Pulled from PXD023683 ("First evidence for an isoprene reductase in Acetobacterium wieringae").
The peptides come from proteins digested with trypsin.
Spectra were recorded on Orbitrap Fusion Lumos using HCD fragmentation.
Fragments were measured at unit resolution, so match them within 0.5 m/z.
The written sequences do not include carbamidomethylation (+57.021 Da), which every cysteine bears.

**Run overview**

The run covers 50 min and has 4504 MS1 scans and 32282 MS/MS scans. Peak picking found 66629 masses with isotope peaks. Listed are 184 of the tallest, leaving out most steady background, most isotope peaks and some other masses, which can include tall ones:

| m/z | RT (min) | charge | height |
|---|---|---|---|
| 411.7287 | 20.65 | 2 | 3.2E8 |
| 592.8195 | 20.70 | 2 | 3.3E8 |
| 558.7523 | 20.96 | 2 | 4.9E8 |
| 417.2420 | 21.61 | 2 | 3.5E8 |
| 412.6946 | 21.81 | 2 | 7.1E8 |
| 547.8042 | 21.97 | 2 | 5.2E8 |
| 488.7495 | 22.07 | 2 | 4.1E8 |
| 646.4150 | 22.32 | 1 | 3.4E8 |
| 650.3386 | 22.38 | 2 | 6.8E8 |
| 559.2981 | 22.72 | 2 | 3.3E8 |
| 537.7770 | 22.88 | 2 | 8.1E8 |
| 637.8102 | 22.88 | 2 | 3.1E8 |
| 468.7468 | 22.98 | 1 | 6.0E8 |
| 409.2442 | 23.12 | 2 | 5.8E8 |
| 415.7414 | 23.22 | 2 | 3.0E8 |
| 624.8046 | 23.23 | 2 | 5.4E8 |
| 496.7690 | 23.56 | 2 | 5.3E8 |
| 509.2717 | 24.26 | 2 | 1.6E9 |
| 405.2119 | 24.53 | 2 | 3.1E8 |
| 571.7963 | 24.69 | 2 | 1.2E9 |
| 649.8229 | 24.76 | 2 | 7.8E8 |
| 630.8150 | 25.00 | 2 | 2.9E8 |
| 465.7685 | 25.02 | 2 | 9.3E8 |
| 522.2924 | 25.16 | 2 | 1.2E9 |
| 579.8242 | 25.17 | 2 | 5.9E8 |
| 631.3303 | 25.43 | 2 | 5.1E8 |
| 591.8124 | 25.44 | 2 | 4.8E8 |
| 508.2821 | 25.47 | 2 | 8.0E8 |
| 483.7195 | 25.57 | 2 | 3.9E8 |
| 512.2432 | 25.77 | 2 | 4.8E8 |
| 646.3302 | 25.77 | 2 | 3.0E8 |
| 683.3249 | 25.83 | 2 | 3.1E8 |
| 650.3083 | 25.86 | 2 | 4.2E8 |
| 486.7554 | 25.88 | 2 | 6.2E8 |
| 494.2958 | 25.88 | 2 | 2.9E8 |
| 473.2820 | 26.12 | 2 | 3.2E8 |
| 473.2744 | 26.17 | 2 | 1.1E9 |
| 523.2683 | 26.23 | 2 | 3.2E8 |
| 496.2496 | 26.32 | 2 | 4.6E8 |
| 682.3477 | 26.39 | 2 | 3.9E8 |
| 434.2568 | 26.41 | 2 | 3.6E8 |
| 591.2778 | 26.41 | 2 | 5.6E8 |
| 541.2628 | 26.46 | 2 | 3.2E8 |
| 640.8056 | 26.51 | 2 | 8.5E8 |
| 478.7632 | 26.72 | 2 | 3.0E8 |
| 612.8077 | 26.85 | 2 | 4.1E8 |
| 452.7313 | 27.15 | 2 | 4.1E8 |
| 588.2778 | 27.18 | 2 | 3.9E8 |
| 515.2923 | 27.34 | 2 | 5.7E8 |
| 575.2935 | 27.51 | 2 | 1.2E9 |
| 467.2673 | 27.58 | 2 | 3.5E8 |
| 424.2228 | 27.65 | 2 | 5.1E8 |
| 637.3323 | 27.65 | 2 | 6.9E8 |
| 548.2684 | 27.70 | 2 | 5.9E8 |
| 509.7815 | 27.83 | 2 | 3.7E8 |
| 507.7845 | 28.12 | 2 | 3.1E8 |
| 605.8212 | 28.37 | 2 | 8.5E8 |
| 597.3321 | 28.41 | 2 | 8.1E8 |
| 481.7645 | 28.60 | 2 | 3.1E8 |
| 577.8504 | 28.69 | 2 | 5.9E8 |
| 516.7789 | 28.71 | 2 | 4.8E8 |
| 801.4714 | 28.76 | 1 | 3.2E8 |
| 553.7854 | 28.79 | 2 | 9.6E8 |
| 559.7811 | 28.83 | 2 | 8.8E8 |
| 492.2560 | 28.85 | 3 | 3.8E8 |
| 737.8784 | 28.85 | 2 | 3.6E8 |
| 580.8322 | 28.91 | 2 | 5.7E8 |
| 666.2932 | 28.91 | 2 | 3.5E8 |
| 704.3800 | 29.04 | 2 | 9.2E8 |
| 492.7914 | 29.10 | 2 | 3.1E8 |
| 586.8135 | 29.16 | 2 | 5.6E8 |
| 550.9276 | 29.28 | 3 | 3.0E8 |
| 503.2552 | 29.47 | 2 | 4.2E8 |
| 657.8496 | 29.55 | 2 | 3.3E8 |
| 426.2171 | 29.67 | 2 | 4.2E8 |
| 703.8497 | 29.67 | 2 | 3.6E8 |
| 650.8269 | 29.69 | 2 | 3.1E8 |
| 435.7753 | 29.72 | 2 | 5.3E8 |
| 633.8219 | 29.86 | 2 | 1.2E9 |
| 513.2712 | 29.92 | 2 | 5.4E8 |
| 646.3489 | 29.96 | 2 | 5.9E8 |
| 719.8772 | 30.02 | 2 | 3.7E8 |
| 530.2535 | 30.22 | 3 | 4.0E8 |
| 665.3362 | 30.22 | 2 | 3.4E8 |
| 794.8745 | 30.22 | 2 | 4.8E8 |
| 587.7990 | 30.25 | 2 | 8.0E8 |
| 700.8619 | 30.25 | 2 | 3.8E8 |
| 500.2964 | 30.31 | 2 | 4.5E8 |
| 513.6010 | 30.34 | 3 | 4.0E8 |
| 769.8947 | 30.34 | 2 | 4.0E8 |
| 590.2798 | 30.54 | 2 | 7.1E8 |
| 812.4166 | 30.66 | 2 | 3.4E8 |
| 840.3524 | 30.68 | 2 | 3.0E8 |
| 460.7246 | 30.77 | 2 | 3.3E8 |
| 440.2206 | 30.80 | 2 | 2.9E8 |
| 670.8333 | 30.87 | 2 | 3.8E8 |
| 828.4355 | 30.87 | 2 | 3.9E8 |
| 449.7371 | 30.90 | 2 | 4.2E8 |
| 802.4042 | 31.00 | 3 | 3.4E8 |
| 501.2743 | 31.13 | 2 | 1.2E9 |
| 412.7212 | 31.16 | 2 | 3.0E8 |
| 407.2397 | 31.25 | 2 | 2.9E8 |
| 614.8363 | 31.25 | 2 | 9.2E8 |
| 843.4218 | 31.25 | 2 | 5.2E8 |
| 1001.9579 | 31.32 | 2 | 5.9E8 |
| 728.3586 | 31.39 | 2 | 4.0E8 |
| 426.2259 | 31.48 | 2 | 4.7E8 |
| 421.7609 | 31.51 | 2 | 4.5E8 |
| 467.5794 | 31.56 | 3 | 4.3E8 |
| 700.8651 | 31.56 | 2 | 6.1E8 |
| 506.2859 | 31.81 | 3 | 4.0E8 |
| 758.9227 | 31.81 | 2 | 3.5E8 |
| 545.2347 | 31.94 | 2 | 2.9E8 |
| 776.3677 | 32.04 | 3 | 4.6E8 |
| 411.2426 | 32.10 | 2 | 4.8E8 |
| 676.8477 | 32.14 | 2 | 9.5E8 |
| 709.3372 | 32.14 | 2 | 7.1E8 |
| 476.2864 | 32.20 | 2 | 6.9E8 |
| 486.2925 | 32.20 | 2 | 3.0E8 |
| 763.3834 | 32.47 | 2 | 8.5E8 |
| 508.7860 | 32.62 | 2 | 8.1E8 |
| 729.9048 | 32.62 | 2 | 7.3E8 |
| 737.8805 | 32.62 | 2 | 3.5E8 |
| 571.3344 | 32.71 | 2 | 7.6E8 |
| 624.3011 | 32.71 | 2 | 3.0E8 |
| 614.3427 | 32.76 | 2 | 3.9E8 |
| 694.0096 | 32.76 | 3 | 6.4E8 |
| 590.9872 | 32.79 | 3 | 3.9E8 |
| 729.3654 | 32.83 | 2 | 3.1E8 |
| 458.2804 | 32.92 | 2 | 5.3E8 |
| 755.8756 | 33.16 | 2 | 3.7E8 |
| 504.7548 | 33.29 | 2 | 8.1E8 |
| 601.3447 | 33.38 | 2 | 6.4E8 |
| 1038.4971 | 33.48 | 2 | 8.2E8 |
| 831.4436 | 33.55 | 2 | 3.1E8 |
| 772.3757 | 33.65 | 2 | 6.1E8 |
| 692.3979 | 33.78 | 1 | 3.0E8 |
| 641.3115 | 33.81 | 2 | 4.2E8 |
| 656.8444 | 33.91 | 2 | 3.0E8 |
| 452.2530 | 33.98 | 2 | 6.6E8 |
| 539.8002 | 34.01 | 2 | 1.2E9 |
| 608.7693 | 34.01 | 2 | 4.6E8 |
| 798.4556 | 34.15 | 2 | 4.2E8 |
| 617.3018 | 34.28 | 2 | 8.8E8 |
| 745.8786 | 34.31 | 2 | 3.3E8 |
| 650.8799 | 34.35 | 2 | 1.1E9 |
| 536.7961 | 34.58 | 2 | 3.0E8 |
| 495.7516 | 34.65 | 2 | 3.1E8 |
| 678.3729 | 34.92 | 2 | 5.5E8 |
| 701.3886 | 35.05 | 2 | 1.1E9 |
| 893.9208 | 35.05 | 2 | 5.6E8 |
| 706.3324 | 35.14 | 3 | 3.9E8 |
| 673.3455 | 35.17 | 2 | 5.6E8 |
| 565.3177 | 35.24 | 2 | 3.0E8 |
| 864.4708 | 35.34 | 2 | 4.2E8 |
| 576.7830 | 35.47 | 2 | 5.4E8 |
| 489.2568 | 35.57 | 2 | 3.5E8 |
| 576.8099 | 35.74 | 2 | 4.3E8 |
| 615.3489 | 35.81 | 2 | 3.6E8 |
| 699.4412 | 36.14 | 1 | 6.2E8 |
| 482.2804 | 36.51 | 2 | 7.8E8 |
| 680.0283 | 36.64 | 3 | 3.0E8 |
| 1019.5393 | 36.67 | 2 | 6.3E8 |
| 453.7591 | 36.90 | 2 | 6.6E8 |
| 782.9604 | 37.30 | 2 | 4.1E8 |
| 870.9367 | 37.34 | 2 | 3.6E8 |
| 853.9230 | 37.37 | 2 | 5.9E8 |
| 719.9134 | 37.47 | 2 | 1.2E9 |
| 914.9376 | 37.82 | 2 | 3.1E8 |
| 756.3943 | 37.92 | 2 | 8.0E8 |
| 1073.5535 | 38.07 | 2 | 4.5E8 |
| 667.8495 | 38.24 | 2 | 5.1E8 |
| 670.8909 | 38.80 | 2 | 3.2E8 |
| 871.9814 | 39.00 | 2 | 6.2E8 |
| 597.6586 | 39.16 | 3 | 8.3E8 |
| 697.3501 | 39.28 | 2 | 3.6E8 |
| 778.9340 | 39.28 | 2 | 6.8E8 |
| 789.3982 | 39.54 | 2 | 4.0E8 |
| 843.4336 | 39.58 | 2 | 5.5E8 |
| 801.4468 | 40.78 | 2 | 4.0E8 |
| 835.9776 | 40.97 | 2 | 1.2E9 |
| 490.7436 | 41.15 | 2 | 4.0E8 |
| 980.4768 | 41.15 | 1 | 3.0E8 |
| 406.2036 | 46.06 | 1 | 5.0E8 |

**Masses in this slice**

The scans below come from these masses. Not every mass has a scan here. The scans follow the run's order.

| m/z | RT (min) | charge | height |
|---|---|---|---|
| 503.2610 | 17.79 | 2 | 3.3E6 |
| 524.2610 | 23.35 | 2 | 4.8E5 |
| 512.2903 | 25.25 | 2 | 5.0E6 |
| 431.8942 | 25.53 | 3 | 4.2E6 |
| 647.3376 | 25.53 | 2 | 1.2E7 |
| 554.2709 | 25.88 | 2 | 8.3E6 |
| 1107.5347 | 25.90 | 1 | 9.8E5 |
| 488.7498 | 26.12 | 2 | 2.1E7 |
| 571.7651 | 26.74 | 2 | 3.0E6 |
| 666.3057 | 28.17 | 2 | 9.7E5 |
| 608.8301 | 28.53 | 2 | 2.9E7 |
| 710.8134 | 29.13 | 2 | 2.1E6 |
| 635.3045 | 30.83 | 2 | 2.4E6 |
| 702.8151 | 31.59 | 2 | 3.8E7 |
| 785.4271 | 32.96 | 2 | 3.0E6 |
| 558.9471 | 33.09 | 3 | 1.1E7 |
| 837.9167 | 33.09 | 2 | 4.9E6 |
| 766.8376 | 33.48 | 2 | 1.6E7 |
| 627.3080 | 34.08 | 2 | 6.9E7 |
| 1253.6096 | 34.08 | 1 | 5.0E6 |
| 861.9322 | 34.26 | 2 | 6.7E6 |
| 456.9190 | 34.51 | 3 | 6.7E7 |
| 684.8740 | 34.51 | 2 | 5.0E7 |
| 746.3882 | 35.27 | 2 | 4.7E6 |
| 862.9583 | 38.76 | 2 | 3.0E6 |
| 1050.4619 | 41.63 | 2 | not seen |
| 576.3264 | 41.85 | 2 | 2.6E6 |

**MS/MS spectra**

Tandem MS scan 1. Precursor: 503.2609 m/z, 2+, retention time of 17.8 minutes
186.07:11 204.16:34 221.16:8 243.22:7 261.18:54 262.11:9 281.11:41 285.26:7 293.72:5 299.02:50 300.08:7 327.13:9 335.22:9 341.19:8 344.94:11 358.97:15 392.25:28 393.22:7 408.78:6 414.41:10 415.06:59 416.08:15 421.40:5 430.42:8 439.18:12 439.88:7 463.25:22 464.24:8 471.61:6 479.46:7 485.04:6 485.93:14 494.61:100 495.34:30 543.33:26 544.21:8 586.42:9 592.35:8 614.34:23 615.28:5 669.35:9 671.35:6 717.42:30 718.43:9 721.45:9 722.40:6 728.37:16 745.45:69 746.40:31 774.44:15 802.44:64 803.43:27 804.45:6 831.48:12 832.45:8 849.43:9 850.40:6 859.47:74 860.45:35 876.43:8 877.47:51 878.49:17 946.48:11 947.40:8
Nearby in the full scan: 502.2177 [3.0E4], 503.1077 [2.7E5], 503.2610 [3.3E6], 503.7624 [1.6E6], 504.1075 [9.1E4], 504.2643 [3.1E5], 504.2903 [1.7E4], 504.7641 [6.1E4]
Explained peaks: precursor-H2O++ at 494.61, b8 at 859.47, b6 at 745.45, b7 at 802.44, y3 at 261.18, b8 isotope at 860.45, y2 at 204.16, b6 isotope at 746.40, y4 at 392.25, b7 isotope at 803.43, b4 at 543.33, b5 at 614.34, y5 at 463.25, b6-NH3 at 728.37, a7 at 774.44, y8-H2O or a8 at 831.48, y2-H2O at 186.07, b3 at 414.41, y8 at 849.43, y7 at 721.45, b8++ at 430.42, b4 isotope at 544.21, y6 at 592.35, y5 isotope at 464.24, y4 isotope at 393.22, y3-H2O at 243.22, b2 at 285.26, y8 isotope at 850.40, b5 isotope at 615.28
Ranked matches:
1. RKEEAMGGK, probability 0.99

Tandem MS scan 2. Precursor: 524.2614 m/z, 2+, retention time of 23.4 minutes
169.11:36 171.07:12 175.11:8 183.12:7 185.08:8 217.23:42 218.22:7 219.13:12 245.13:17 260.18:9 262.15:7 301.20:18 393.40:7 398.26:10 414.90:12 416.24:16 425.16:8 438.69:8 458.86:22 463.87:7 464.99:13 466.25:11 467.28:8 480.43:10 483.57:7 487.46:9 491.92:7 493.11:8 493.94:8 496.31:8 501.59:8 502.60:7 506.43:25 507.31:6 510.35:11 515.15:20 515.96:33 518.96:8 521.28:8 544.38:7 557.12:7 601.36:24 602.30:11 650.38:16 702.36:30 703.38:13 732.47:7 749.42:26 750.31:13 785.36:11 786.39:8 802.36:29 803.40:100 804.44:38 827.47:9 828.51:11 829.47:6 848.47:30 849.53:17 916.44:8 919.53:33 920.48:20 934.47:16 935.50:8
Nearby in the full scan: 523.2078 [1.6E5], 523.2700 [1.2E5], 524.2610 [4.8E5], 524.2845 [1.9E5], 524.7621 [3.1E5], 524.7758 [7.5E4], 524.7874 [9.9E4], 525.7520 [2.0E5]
Explained peaks: y8 at 803.40, a2 at 217.23, y7 at 702.36, y6 at 601.36, precursor-H2O++ at 515.15, y3 at 301.20, b2 at 245.13, y4 at 416.24, y9 at 934.47, y7 isotope at 703.38, y6 isotope at 602.30, y8-H2O at 785.36, y4-H2O at 398.26, y9 isotope at 935.50, y9-H2O at 916.44, y5 at 544.38
Ranked matches:
1. LMTTGQN[+0.9840]GPK, probability 0.95

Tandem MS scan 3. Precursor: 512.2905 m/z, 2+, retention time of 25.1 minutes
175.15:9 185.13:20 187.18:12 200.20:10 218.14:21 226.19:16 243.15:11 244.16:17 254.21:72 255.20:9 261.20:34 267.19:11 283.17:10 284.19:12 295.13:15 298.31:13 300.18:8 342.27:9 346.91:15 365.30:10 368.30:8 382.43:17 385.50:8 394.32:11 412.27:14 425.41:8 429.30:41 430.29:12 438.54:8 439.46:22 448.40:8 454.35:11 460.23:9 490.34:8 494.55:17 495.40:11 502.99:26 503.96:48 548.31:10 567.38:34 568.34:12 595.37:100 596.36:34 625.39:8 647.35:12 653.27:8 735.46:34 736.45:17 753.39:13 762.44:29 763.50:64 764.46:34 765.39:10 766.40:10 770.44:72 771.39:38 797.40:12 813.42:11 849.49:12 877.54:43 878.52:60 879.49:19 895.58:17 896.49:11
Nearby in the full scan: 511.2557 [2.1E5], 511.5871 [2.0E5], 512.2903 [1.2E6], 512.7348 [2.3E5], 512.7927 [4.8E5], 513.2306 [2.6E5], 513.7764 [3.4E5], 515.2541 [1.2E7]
Explained peaks: b5 at 595.37, y7 at 770.44, b2 at 254.21, b7 at 763.50, b8 at 877.54, y4 at 429.30, y7 isotope at 771.39, b7 isotope at 764.46, y2 at 261.20, b5 isotope at 596.36, y2-NH3 at 244.16, a2 at 226.19, y4-NH3 at 412.27, y2-H2O at 243.15, b4 at 448.40
Ranked matches:
1. PRPPFPANK, probability 0.98

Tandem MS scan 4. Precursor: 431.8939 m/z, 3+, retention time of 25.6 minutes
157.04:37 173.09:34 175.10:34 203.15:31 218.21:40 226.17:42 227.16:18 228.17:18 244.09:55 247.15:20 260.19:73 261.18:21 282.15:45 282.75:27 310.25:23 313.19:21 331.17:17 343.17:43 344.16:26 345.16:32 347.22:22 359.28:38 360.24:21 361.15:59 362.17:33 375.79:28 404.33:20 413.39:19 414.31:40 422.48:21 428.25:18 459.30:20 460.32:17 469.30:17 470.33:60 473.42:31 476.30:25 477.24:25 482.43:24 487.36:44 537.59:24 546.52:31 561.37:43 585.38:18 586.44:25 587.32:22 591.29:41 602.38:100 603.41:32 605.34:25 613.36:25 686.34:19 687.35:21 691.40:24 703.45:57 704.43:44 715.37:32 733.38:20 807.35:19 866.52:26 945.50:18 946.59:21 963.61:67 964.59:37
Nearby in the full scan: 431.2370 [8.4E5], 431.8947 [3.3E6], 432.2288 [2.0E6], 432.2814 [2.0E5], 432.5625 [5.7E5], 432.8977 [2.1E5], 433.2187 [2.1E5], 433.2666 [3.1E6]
Explained peaks: y5 at 602.38, y2 at 260.19, y8 at 963.61, y6 at 703.45, y4 at 487.36, b5 at 591.29, y3 at 359.28, y8 isotope at 964.59, a2 at 175.10, y5 isotope at 603.41, b2 at 203.15, y9++ at 546.52, y7 at 866.52, y8++ at 482.43, b3-H2O at 313.19, b8-H2O++ at 459.30, b7++ at 404.33, b7 at 807.35, y5-NH3 at 585.38, b4 at 428.25, y8-H2O at 945.50, b3 at 331.17, y4-H2O at 469.30
Ranked matches:
1. SDKPYTDQVIK, probability 0.99

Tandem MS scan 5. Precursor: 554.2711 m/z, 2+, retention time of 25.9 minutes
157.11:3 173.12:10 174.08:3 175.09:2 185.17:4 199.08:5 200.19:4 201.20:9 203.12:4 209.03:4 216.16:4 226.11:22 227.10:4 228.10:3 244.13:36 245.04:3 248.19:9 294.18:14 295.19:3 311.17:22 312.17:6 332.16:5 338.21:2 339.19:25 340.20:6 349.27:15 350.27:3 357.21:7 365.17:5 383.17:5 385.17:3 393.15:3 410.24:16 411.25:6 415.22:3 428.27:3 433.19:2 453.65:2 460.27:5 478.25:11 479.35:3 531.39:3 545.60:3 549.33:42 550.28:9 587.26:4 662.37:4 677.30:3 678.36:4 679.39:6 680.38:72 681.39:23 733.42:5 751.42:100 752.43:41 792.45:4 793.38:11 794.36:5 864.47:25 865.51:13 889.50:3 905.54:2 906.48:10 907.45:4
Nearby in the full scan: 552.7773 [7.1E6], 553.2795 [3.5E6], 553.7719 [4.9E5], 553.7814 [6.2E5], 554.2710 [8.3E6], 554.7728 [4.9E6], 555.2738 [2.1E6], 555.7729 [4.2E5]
Explained peaks: y7 at 751.42, y6 at 680.38, y5 at 549.33, y7 isotope at 752.43, b2 at 244.13, y8 at 864.47, b3-H2O at 339.19, y6 isotope at 681.39, b2-H2O at 226.11, b4-H2O at 410.24, y3 at 349.27, y8 isotope at 865.51, y4 at 478.25, y5 isotope at 550.28, y2 at 248.19, b3 at 357.21, y7-H2O at 733.42, y4-H2O at 460.27, y6-H2O at 662.37, a2 at 216.16, y3 isotope at 350.27, b4 at 428.27, y4 isotope at 479.35
Ranked matches:
1. ENIAMAETTK, probability 0.99

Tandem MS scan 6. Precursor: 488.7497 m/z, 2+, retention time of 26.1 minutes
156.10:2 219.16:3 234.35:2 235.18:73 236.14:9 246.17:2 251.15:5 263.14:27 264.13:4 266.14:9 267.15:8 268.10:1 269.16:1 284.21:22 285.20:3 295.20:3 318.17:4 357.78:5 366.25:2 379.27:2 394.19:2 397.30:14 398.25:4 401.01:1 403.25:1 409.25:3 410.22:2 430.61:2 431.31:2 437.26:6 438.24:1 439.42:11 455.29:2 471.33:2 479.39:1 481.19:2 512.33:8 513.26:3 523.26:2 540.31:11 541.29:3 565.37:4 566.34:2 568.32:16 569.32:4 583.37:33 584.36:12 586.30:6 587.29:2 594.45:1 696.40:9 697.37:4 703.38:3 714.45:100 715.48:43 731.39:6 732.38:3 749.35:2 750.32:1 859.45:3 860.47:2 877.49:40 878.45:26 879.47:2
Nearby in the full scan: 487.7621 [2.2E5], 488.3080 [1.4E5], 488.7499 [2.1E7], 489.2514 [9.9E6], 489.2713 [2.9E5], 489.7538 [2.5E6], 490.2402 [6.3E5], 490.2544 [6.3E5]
Explained peaks: y6 at 714.45, a2 at 235.18, y6 isotope at 715.48, y7 at 877.49, y5 at 583.37, b2 at 263.14, y7 isotope at 878.45, y2 at 284.21, y3 at 397.30, y5 isotope at 584.36, y7++ at 439.42, y6-H2O at 696.40, y2-H2O at 266.14, y4 at 512.33, a4 at 437.26, y6++ at 357.78, y3 isotope at 398.25, y5-H2O at 565.37, y7-H2O at 859.45, y4 isotope at 513.26, a3 at 366.25, b3 at 394.19
Ranked matches:
1. VYMADLHK, probability 0.99

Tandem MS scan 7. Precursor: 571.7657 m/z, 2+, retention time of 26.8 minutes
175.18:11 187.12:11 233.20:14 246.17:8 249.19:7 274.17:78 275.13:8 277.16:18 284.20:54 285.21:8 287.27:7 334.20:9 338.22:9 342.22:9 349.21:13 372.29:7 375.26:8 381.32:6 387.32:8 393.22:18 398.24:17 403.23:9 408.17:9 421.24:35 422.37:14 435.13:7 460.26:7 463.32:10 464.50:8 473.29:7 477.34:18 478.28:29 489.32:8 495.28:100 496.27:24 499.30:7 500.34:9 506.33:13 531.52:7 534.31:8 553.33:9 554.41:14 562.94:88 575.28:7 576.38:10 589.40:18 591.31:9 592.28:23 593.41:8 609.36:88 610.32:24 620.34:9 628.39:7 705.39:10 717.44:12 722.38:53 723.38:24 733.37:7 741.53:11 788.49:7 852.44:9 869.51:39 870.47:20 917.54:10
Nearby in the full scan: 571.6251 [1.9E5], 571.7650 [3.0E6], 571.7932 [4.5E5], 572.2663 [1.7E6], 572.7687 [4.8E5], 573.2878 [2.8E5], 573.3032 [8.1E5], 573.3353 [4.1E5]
Explained peaks: y4 at 495.28, precursor-H2O++ at 562.94, y5 at 609.36, b3 at 274.17, y2 at 284.20, y6 at 722.38, y7 at 869.51, b4 at 421.24, y4-NH3 at 478.28, y5 isotope at 610.32, y6 isotope at 723.38, y4 isotope at 496.27, y5-NH3 at 592.28, y7 isotope at 870.47, y4-H2O at 477.34, a4 at 393.22, y3 at 398.24, b4 isotope at 422.37, a5 at 506.33, a7 at 717.44, y6-NH3 at 705.39, a6 at 620.34, y7-NH3 at 852.44, b4-H2O at 403.23, y5-NH3 isotope at 593.41, b5 at 534.31, a3 at 246.17, y3-NH3 at 381.32
Ranked matches:
1. SGEFINPNHQ, probability 0.99

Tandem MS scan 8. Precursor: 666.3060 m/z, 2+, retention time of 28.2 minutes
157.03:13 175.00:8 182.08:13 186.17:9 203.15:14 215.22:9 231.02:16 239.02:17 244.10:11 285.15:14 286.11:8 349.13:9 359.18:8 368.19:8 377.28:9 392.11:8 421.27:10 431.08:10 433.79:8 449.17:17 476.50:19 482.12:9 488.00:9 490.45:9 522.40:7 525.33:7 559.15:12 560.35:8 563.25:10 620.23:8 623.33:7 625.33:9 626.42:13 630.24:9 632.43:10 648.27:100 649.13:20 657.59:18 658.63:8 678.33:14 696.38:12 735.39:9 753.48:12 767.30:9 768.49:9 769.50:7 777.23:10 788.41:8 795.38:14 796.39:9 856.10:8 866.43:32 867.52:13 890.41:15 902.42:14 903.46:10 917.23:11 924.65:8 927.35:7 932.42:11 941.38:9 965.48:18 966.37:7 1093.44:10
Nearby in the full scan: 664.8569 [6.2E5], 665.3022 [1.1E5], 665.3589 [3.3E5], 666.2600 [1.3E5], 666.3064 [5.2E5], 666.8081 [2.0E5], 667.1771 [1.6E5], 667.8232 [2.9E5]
Explained peaks: b8 at 866.43, precursor-H2O++ at 657.59, b9 at 965.48, y2 at 239.02, y4-NH3 at 449.17, b2 at 231.02, a2 at 203.15, b6-H2O at 678.33, b7 at 795.38, y1 at 182.08, b8 isotope at 867.52, b5 at 559.15, b6 at 696.38, b10 at 1093.44, b4 at 488.00, y9 at 941.38, y3-H2O at 349.13, b8++ at 433.79, y9-NH3 at 924.65, b9 isotope at 966.37
Ranked matches:
1. TECPAHVAVQGY, probability 0.99

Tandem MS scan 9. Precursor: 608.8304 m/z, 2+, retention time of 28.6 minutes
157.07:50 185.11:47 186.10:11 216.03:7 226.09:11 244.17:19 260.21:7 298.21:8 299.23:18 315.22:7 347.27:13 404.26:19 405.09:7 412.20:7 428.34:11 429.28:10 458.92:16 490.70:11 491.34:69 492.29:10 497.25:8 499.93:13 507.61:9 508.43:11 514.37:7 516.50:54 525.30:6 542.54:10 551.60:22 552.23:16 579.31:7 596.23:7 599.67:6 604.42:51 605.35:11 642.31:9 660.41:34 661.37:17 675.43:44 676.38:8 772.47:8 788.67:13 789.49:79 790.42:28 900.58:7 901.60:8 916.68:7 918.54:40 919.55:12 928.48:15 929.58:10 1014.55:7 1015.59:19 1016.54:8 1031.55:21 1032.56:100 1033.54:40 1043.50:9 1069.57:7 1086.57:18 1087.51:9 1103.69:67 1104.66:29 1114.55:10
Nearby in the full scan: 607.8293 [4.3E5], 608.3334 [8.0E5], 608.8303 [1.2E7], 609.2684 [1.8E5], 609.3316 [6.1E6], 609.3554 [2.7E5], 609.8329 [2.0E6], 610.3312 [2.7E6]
Explained peaks: y10 at 1032.56, y8 at 789.49, y5 at 491.34, y11 at 1103.69, y6 at 604.42, a2 at 157.07, b2 at 185.11, y7 at 675.43, y9 at 918.54, y10 isotope at 1033.54, y11 isotope at 1104.66, y8 isotope at 790.42, y4 at 404.26, y10-NH3 at 1015.59, b3 at 299.23, y11-NH3 at 1086.57, y11++ at 552.23, y3 at 347.27, y9 isotope at 919.55, y6 isotope at 605.35, b4 at 428.34, y5 isotope at 492.29, y11-NH3 isotope at 1087.51, y8-NH3 at 772.47, y9-NH3 at 901.60, y7 isotope at 676.38, y10-NH3 isotope at 1016.54, y9-H2O at 900.58, y2 at 260.21, b6-NH3 at 596.23, y4 isotope at 405.09, y10-H2O at 1014.55, a5 at 514.37, b5-NH3 at 525.30
Ranked matches:
1. IANENALSGSLK, probability 0.99

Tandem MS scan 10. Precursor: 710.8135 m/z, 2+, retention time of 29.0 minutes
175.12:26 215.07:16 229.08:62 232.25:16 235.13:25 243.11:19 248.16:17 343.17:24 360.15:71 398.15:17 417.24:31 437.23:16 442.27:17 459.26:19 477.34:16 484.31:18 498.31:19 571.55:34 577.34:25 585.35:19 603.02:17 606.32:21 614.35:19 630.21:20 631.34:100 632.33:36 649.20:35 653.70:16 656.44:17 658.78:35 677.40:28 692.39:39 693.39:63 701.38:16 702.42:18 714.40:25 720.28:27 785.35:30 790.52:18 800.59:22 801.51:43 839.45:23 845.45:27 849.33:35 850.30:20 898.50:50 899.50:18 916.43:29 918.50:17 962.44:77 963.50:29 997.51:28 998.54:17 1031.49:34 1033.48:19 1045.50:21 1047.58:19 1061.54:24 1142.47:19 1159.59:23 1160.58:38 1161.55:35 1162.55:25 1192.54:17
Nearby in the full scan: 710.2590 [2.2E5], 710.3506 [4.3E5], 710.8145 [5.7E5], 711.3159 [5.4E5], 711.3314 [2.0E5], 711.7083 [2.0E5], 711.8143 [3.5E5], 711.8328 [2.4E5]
Explained peaks: y8 at 962.44, b3 at 360.15, b2 at 229.08, y5 at 649.20, y7 at 849.33, y8 isotope at 963.50, y6 at 720.28, y1 at 175.12, y9 at 1061.54, b3-NH3 at 343.17, y7 isotope at 850.30, b4 at 459.26, y10 at 1192.54, y3 at 437.23, b6 at 701.38, y11++ at 653.70
Ranked matches:
1. NNMVIEAPDM[+15.9949]DR, probability 0.99

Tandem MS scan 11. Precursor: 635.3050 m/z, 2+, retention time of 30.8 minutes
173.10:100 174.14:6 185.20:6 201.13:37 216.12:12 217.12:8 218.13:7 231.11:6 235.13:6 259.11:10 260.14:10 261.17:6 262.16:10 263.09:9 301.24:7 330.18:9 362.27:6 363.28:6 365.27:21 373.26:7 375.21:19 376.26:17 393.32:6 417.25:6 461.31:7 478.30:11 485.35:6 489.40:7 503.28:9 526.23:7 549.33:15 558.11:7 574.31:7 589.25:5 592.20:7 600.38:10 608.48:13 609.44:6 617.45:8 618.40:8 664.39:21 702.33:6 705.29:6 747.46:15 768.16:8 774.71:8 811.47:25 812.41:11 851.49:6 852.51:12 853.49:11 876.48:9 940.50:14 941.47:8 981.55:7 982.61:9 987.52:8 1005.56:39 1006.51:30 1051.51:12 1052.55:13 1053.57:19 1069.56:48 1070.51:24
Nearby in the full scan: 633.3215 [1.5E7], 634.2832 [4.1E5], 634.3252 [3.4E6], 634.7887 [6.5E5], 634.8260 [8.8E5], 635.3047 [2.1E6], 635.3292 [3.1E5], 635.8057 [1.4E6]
Explained peaks: a2 at 173.10, y9 at 1069.56, b2 at 201.13, y7 at 811.47, y9 isotope at 1070.51, y6 at 664.39, y3 at 365.27, y5 at 549.33, y8 at 940.50, b9 at 1052.55, y9-H2O at 1051.51, y4 at 478.30, y7 isotope at 812.41, b3 at 330.18, y8 isotope at 941.47, y4-NH3 at 461.31, b5-NH3 at 589.25
Ranked matches:
1. TVEEFDAIM[+15.9949]AK, probability 0.99

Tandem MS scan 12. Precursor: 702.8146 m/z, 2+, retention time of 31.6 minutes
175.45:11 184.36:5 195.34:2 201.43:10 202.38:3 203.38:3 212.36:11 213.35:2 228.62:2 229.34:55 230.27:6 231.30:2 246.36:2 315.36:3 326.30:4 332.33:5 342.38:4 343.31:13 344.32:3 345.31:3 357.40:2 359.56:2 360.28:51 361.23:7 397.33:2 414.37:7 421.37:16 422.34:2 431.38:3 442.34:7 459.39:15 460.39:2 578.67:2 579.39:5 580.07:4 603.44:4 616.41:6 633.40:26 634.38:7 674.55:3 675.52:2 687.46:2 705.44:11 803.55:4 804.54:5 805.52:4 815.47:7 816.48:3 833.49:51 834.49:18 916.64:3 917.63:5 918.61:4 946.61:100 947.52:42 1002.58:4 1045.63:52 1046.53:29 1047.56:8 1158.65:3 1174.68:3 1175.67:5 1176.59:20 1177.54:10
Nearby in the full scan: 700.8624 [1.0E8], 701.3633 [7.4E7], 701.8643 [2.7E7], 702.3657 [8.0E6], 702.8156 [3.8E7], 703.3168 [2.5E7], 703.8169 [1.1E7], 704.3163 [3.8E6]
Compared with scan 10, the neutral mass is about 16.00 Da lighter. The peaks in common include scan 10's b2, b3, b4 and y1. Shifted by that mass: scan 10's y3 to 421.37, y5 to 633.40, y7 to 833.49, y8 to 946.61, y9 to 1045.63.
Explained peaks: y8 at 946.61, b2 at 229.34, y9 at 1045.63, b3 at 360.28, y7 at 833.49, y8 isotope at 947.52, y9 isotope at 1046.53, y5 at 633.40, y10 at 1176.59, y7 isotope at 834.49, y3 at 421.37, b4 at 459.39, b3-NH3 at 343.31, y1 at 175.45, b2-NH3 at 212.36, y10 isotope at 1177.54, a2 at 201.43, y7-H2O at 815.47, b3 isotope at 361.23, b4-NH3 at 442.34, y5 isotope at 634.38, y5-NH3 at 616.41, a3 at 332.33, b3-H2O at 342.38, a4 at 431.38, y10-H2O at 1158.65, y6-NH3 at 687.46, b4 isotope at 460.39, y3 isotope at 422.34
Ranked matches:
1. NNMVIEAPDMDR, probability 0.99

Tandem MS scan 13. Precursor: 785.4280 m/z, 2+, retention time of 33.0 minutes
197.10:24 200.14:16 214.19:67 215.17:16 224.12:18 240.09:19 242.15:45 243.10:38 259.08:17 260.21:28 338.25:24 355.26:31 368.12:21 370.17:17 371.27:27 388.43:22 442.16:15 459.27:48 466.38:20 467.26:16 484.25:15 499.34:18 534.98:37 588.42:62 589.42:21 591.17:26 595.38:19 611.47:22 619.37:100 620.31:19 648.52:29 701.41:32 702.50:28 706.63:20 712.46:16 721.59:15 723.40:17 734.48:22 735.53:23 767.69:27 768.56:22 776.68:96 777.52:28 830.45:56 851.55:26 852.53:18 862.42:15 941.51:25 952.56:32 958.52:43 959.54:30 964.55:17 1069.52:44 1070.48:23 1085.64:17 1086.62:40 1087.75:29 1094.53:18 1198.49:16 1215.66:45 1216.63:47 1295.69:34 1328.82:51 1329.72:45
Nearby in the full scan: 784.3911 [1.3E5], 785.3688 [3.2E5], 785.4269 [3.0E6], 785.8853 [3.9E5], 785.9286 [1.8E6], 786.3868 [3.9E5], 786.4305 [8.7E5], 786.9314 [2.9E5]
Explained peaks: precursor-H2O++ at 776.68, a2 at 214.19, y5 at 588.42, y7 at 830.45, y11 at 1328.82, y4 at 459.27, b2 at 242.15, y11 isotope at 1329.72, y10 at 1215.66, y8 at 958.52, y9 at 1086.62, y6 at 701.41, b3 at 355.26, y8 isotope at 959.54, y9 isotope at 1087.75, y2 at 260.21, y3-NH3 at 371.27, y8-NH3 at 941.51, b3-NH3 at 338.25, y5 isotope at 589.42, b4-H2O at 466.38, b5-NH3 at 595.38, b2-H2O at 224.12, b9-NH3 at 1094.53, b6-NH3 at 723.40, y3-H2O at 370.17, b8-H2O at 964.55, y12++ at 721.59, b4 at 484.25
Ranked matches:
1. QLLEQQEIEAQIK, probability 0.99

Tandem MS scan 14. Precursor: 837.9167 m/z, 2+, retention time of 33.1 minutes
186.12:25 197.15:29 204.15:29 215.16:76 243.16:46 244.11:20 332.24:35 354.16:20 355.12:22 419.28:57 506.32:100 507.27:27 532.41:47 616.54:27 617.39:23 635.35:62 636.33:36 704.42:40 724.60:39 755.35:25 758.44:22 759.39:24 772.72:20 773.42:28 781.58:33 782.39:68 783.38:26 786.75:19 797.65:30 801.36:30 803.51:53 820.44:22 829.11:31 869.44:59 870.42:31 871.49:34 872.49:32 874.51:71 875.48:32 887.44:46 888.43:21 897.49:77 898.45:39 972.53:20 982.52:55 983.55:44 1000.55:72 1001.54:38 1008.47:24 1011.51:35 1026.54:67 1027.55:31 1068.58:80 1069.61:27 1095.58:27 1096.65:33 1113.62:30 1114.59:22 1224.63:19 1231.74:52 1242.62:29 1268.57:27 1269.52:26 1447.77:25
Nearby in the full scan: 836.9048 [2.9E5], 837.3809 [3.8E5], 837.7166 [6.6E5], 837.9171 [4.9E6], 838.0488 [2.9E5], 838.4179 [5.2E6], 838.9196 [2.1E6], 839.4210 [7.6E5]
Explained peaks: y9++ at 506.32, y10 at 1068.58, y8 at 874.51, y3 at 419.28, y7 at 803.51, y11 at 1231.74, y4 at 532.41, y6 at 704.42, y13++ at 724.60, y9 at 1011.51, y14++ at 781.58, y8 isotope at 875.48, precursor-H2O++ at 829.11, b7 at 801.36, a7 at 773.42, y10 isotope at 1069.61, y11++ at 616.54, y13 at 1447.77
Ranked matches:
1. INSEYGHAVGDILMR, probability 0.99

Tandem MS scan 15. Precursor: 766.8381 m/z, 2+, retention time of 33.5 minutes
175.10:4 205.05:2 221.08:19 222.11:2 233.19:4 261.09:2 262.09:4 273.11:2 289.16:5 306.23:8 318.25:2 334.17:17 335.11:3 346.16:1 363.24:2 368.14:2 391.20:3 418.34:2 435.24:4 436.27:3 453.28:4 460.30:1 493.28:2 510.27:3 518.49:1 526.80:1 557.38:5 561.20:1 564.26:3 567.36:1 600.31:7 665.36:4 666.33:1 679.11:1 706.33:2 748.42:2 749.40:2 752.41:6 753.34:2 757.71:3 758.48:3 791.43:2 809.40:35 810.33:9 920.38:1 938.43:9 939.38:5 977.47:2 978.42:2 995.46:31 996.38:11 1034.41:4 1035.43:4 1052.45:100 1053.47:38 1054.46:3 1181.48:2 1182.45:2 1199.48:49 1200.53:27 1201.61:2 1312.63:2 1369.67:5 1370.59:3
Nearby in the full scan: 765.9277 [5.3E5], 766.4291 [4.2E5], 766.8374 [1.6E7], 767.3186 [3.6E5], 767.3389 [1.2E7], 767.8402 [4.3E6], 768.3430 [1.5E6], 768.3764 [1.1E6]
Explained peaks: y10 at 1052.45, y11 at 1199.48, y10 isotope at 1053.47, y7 at 809.40, y9 at 995.46, y11 isotope at 1200.53, b2 at 221.08, b3 at 334.17, y9 isotope at 996.38, y8 at 938.43, y7 isotope at 810.33, y2 or a3 at 306.23, y11++ at 600.31, y6 at 752.41, y13 at 1369.67, y2-NH3 at 289.16, y8 isotope at 939.38, y3 at 435.24, y5 at 665.36, a4 at 453.28, y1 at 175.10, y10-NH3 at 1035.43, y10-H2O at 1034.41, y4 at 564.26, y13 isotope at 1370.59, a5 at 510.27, y12 at 1312.63, y6 isotope at 753.34, y7-H2O at 791.43, y9-H2O at 977.47, y11-H2O at 1181.48, b7-H2O at 706.33, y5 isotope at 666.33, y8-H2O at 920.38
Ranked matches:
1. YGLFGGEGSTEEMR, probability 0.99

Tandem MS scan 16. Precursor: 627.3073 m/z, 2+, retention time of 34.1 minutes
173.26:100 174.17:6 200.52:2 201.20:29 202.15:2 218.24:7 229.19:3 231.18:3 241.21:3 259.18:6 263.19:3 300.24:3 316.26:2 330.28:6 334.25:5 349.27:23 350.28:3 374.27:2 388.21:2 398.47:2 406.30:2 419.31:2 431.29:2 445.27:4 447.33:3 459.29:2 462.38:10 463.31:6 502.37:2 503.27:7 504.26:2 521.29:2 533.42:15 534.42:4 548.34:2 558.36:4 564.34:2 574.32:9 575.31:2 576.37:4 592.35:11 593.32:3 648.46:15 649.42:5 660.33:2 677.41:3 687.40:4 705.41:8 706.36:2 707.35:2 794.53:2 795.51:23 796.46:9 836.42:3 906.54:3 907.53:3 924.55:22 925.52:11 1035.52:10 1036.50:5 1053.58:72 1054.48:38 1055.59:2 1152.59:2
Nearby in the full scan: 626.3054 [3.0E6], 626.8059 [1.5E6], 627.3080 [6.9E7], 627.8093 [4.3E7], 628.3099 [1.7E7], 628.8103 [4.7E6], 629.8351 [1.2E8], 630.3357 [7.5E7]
Relative to scan 11, this peptide measures about 16.00 Da lighter. The peaks in common include scan 11's b2 and b3. Moved by the same mass: scan 11's y3 to 349.27, y4 to 462.38, y5 to 533.42, y6 to 648.46, y7 to 795.51.
Explained peaks: a2 at 173.26, y9 at 1053.58, y9 isotope at 1054.48, b2 at 201.20, y7 at 795.51, y3 at 349.27, y8 at 924.55, y6 at 648.46, y5 at 533.42, y8 isotope at 925.52, y9-H2O at 1035.52, y4 at 462.38, y7 isotope at 796.46, y2 at 218.24, b3 at 330.28, y6 isotope at 649.42, y4-NH3 at 445.27, y5 isotope at 534.42, y8-NH3 at 907.53, y8-H2O at 906.54, y3 isotope at 350.28, y7++ at 398.47, a4 at 431.29, b4 at 459.29
Ranked matches:
1. TVEEFDAIMAK, probability 0.99

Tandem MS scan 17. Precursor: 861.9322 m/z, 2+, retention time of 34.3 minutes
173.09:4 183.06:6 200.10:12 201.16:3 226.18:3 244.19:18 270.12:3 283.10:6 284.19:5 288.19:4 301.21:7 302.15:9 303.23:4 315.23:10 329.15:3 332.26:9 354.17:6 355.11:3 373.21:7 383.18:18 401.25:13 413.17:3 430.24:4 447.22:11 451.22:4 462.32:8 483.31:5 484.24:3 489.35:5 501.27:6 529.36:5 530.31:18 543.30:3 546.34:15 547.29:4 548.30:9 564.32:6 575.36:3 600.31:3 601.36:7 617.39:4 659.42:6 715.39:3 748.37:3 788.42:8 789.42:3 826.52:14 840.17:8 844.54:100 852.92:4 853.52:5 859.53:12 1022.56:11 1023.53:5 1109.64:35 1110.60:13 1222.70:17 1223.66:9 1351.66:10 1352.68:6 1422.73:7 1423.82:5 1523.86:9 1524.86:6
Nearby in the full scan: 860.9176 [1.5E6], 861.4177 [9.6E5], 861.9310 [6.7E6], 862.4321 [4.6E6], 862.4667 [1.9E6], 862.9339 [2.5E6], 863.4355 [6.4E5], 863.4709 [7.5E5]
Explained peaks: y10 at 1109.64, y11 at 1222.70, y5 at 546.34, y15++ at 826.52, y10 isotope at 1110.60, y8 at 859.53, b2 at 200.10, y9 at 1022.56, y4 at 447.22, y12 at 1351.66, y3-NH3 at 315.23, y14 at 1523.86, y3 at 332.26, y11 isotope at 1223.66, y7 at 788.42, b3 at 301.21, y13 at 1422.73, y12 isotope at 1352.68, y6 at 659.42, b2-NH3 at 183.06, b4-H2O at 354.17, b3-H2O at 283.10, y14 isotope at 1524.86, b5 at 501.27, y9 isotope at 1023.53, b5-H2O at 483.31, y13 isotope at 1423.82, y5-NH3 at 529.36, y5 isotope at 547.29, y7 isotope at 789.42
Ranked matches:
1. AQTAEISYAEIVDNAK, probability 0.99

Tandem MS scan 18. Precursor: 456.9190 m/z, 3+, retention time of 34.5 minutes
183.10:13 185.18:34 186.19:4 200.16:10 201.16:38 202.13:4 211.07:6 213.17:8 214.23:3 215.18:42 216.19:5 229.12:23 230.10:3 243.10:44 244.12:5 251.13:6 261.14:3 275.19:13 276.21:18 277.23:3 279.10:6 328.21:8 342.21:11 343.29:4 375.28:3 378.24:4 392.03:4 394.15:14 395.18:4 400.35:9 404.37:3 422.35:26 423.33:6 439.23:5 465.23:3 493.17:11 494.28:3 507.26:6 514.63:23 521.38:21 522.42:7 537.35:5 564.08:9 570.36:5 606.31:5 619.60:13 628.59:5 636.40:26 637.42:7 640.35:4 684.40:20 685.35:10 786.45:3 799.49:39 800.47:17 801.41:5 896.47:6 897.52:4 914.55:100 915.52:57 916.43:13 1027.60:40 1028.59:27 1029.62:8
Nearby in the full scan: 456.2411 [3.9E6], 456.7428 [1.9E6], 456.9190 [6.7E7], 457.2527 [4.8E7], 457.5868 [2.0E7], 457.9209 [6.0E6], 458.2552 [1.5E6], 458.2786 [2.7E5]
Explained peaks: y7 at 914.55, y7 isotope at 915.52, b2 at 243.10, a2 at 215.18, y8 at 1027.60, y6 at 799.49, y8 isotope at 1028.59, y3 at 422.35, y5 at 636.40, y8++ at 514.63, y4 at 521.38, y6 isotope at 800.47, y10-H2O++ at 619.60, y2 at 275.19, b3 at 342.21, y6++ at 400.35, y9++ at 564.08, y5 isotope at 637.42, y4 isotope at 522.42, y3 isotope at 423.33, y7-H2O at 896.47, y10++ at 628.59, b5 at 570.36, y7-H2O isotope at 897.52, y3-H2O at 404.37, b8-H2O++ at 465.23
Ranked matches:
1. IEVIDYDVFKK, probability 0.99

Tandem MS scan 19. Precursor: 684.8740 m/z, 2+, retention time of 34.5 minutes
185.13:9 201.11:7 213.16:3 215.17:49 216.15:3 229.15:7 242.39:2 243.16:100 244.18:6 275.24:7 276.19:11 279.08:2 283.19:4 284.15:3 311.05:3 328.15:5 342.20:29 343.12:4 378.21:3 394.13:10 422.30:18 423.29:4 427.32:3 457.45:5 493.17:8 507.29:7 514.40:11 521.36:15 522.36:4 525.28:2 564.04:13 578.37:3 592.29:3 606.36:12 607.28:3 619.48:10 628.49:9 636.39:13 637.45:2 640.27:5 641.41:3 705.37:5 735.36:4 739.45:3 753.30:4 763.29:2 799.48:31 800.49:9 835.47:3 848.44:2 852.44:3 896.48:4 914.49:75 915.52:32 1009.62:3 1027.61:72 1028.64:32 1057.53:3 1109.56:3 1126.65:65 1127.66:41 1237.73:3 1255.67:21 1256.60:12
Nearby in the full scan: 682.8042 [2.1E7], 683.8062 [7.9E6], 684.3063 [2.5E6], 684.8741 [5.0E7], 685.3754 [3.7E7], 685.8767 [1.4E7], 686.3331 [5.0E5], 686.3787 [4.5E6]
The same neutral mass as scan 18, at another charge and at about the same time. The peaks in common include scan 18's y4, y5, y6, y7, y8, y8++, y9++ and y10++.
Explained peaks: b2 at 243.16, y7 at 914.49, y8 at 1027.61, y9 at 1126.65, a2 at 215.17, y9 isotope at 1127.66, y8 isotope at 1028.64, y7 isotope at 915.52, y6 at 799.48, b3 at 342.20, y10 at 1255.67, y3 at 422.30, y4 at 521.36, y9++ at 564.04, y5 at 636.39, y10 isotope at 1256.60, y8++ at 514.40, y10-H2O++ or y5-NH3 at 619.48, y6 isotope at 800.49, y10++ at 628.49, y2 at 275.24, a6 at 705.37, y7-H2O at 896.48, y3 isotope at 423.29, y4 isotope at 522.36, y8-H2O at 1009.62, a4 at 427.32, y10-H2O at 1237.73, y9-NH3 at 1109.56, b7 at 848.44, y5 isotope at 637.45
Ranked matches:
1. IEVIDYDVFKK, probability 0.99

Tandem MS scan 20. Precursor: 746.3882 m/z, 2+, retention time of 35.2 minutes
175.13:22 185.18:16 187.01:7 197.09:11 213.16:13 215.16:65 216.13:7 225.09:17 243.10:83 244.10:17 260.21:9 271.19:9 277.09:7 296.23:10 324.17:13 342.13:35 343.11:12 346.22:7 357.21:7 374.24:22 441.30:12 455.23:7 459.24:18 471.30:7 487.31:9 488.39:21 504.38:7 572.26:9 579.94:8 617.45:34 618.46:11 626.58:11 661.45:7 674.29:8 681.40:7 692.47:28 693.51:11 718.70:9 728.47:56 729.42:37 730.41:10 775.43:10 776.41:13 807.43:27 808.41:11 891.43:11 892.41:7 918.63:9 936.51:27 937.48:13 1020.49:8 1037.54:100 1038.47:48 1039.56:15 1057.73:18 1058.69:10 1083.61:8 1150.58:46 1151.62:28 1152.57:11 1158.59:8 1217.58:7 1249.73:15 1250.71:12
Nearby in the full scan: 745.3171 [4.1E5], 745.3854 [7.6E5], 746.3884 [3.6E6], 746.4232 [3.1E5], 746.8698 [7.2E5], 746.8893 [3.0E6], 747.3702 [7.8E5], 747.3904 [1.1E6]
Explained peaks: y9 at 1037.54, b2 at 243.10, a2 at 215.16, y9 isotope at 1038.47, y10 at 1150.58, b3 at 342.13, y5-H2O at 617.45, y6 at 692.47, y10 isotope at 1151.62, y8 at 936.51, y7 at 807.43, y3 at 374.24, y4 at 488.39, b2-H2O at 225.09, y11 at 1249.73, b3-H2O at 324.17, y8 isotope at 937.48, y11 isotope at 1250.71, y7 isotope at 808.41, y6 isotope at 693.51, y5-H2O isotope at 618.46, y2 at 260.21, y9-NH3 at 1020.49, y4-NH3 at 471.30, b4 at 455.23, y3-NH3 at 357.21
Ranked matches:
1. ELVITEDGFNNIK, probability 0.99

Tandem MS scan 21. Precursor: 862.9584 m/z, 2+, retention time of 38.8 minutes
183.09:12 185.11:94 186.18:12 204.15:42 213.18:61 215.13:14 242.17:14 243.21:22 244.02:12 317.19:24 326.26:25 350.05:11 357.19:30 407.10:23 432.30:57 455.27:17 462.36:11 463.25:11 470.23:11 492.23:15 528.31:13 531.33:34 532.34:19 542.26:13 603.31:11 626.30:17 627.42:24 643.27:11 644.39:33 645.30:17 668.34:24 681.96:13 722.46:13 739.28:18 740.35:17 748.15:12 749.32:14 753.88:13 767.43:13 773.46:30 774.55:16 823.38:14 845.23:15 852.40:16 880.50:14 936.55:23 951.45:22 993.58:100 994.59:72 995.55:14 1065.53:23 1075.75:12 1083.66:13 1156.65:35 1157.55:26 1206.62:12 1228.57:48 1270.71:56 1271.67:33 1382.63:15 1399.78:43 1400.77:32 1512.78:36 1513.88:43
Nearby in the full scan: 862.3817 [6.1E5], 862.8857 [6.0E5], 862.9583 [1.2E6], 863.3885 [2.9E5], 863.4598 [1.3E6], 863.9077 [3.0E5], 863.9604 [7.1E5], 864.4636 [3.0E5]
Explained peaks: y9 at 993.58, a2 at 185.11, y9 isotope at 994.59, b2 at 213.18, y4 at 432.30, y11 at 1270.71, y12 at 1399.78, y2 at 204.15, y13 at 1512.78, y10 at 1156.65, y5 at 531.33, y11 isotope at 1271.67, y6 at 644.39, y12 isotope at 1400.77, y7 at 773.46, y10 isotope at 1157.55, b3 at 326.26, y6-NH3 at 627.42, y3 at 317.19, y8 at 936.55, y6 isotope at 645.30, b4 at 455.27, y7 isotope at 774.55, y12-NH3 at 1382.63
Ranked matches:
1. VILENYGYEIVDLGK, probability 0.99

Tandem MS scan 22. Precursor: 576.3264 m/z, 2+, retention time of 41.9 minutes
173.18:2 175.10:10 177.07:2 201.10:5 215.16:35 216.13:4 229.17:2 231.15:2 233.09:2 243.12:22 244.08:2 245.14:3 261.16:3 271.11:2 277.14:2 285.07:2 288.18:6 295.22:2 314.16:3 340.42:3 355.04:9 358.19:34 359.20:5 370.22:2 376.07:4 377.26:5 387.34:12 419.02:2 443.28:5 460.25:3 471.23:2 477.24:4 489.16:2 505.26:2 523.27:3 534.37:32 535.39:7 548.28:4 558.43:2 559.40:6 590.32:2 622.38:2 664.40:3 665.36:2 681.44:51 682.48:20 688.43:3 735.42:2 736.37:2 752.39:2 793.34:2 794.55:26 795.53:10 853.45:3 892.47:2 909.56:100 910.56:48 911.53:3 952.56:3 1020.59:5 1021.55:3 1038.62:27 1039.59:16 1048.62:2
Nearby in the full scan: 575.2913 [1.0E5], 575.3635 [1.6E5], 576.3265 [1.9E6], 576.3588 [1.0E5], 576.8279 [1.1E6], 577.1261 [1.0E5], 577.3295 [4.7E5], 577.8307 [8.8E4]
Explained peaks: y7 at 909.56, y5 at 681.44, y7 isotope at 910.56, a2 at 215.16, b3 at 358.19, y4 at 534.37, y8 at 1038.62, y6 at 794.55, b2 at 243.12, y5 isotope at 682.48, y8 isotope at 1039.59, y3 at 387.34, y1 at 175.10, y6 isotope at 795.53, y4 isotope at 535.39, y2 at 288.18, y8-H2O at 1020.59, a4 at 443.28, b3 isotope at 359.20, y5-NH3 at 664.40, a5 at 590.32, b4 at 471.23, y3-NH3 at 370.22, y2-NH3 at 271.11
Ranked matches:
1. LEDLFFVIR, probability 0.99

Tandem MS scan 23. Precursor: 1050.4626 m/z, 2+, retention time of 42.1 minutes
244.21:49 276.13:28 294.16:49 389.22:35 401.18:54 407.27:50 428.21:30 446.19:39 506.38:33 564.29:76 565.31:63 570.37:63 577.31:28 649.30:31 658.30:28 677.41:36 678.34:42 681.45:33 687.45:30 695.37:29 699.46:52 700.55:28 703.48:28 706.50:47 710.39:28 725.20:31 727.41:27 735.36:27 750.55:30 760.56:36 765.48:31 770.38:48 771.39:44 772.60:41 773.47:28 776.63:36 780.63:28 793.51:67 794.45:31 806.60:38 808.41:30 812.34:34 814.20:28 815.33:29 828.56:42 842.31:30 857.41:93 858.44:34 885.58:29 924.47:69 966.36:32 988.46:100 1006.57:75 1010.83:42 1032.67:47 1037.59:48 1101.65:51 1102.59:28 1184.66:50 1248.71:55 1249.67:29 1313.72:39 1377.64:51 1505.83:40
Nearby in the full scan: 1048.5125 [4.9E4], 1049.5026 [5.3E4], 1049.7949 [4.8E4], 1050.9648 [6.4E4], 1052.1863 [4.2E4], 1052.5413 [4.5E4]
Explained peaks: y8 at 988.46, y7 at 857.41, y4 at 570.37, y10 at 1248.71, y5 at 699.46, y11 at 1377.64, y9 at 1101.65, y3 at 407.27, y2 at 294.16, y6 at 770.38, y12 at 1505.83, b5-H2O at 446.19, y3-H2O at 389.22, y7 isotope at 858.44, a7 at 695.37, y10 isotope at 1249.67, b3 at 276.13, y5 isotope at 700.55, b6-H2O at 577.31, y9 isotope at 1102.59
Ranked matches:
1. GMSSTMQEFLMSAEYIM[+15.9949]K, probability 0.99

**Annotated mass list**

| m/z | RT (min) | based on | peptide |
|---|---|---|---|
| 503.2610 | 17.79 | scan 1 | RKEEAMGGK |
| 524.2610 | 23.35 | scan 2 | LMTTGQN[+0.9840]GPK |
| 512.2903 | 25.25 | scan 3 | PRPPFPANK |
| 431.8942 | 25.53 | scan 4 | SDKPYTDQVIK |
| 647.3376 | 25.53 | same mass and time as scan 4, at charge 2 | SDKPYTDQVIK |
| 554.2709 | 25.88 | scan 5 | ENIAMAETTK |
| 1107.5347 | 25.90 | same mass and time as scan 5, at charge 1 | ENIAMAETTK |
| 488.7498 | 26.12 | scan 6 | VYMADLHK |
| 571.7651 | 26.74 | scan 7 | SGEFINPNHQ |
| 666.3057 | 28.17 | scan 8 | TECPAHVAVQGY |
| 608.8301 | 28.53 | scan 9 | IANENALSGSLK |
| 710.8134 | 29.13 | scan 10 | NNMVIEAPDM[+15.9949]DR |
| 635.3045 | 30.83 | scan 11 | TVEEFDAIM[+15.9949]AK |
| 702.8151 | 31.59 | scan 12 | NNMVIEAPDMDR |
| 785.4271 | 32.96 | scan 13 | QLLEQQEIEAQIK |
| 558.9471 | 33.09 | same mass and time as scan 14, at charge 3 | INSEYGHAVGDILMR |
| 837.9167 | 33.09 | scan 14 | INSEYGHAVGDILMR |
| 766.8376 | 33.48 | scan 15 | YGLFGGEGSTEEMR |
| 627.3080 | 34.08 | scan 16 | TVEEFDAIMAK |
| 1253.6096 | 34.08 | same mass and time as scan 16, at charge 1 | TVEEFDAIMAK |
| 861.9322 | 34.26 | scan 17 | AQTAEISYAEIVDNAK |
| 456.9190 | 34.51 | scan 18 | IEVIDYDVFKK |
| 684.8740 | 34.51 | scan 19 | IEVIDYDVFKK |
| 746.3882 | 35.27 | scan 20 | ELVITEDGFNNIK |
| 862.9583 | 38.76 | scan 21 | VILENYGYEIVDLGK |
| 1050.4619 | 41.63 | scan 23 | GMSSTMQEFLMSAEYIM[+15.9949]K |
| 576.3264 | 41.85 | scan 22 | LEDLFFVIR |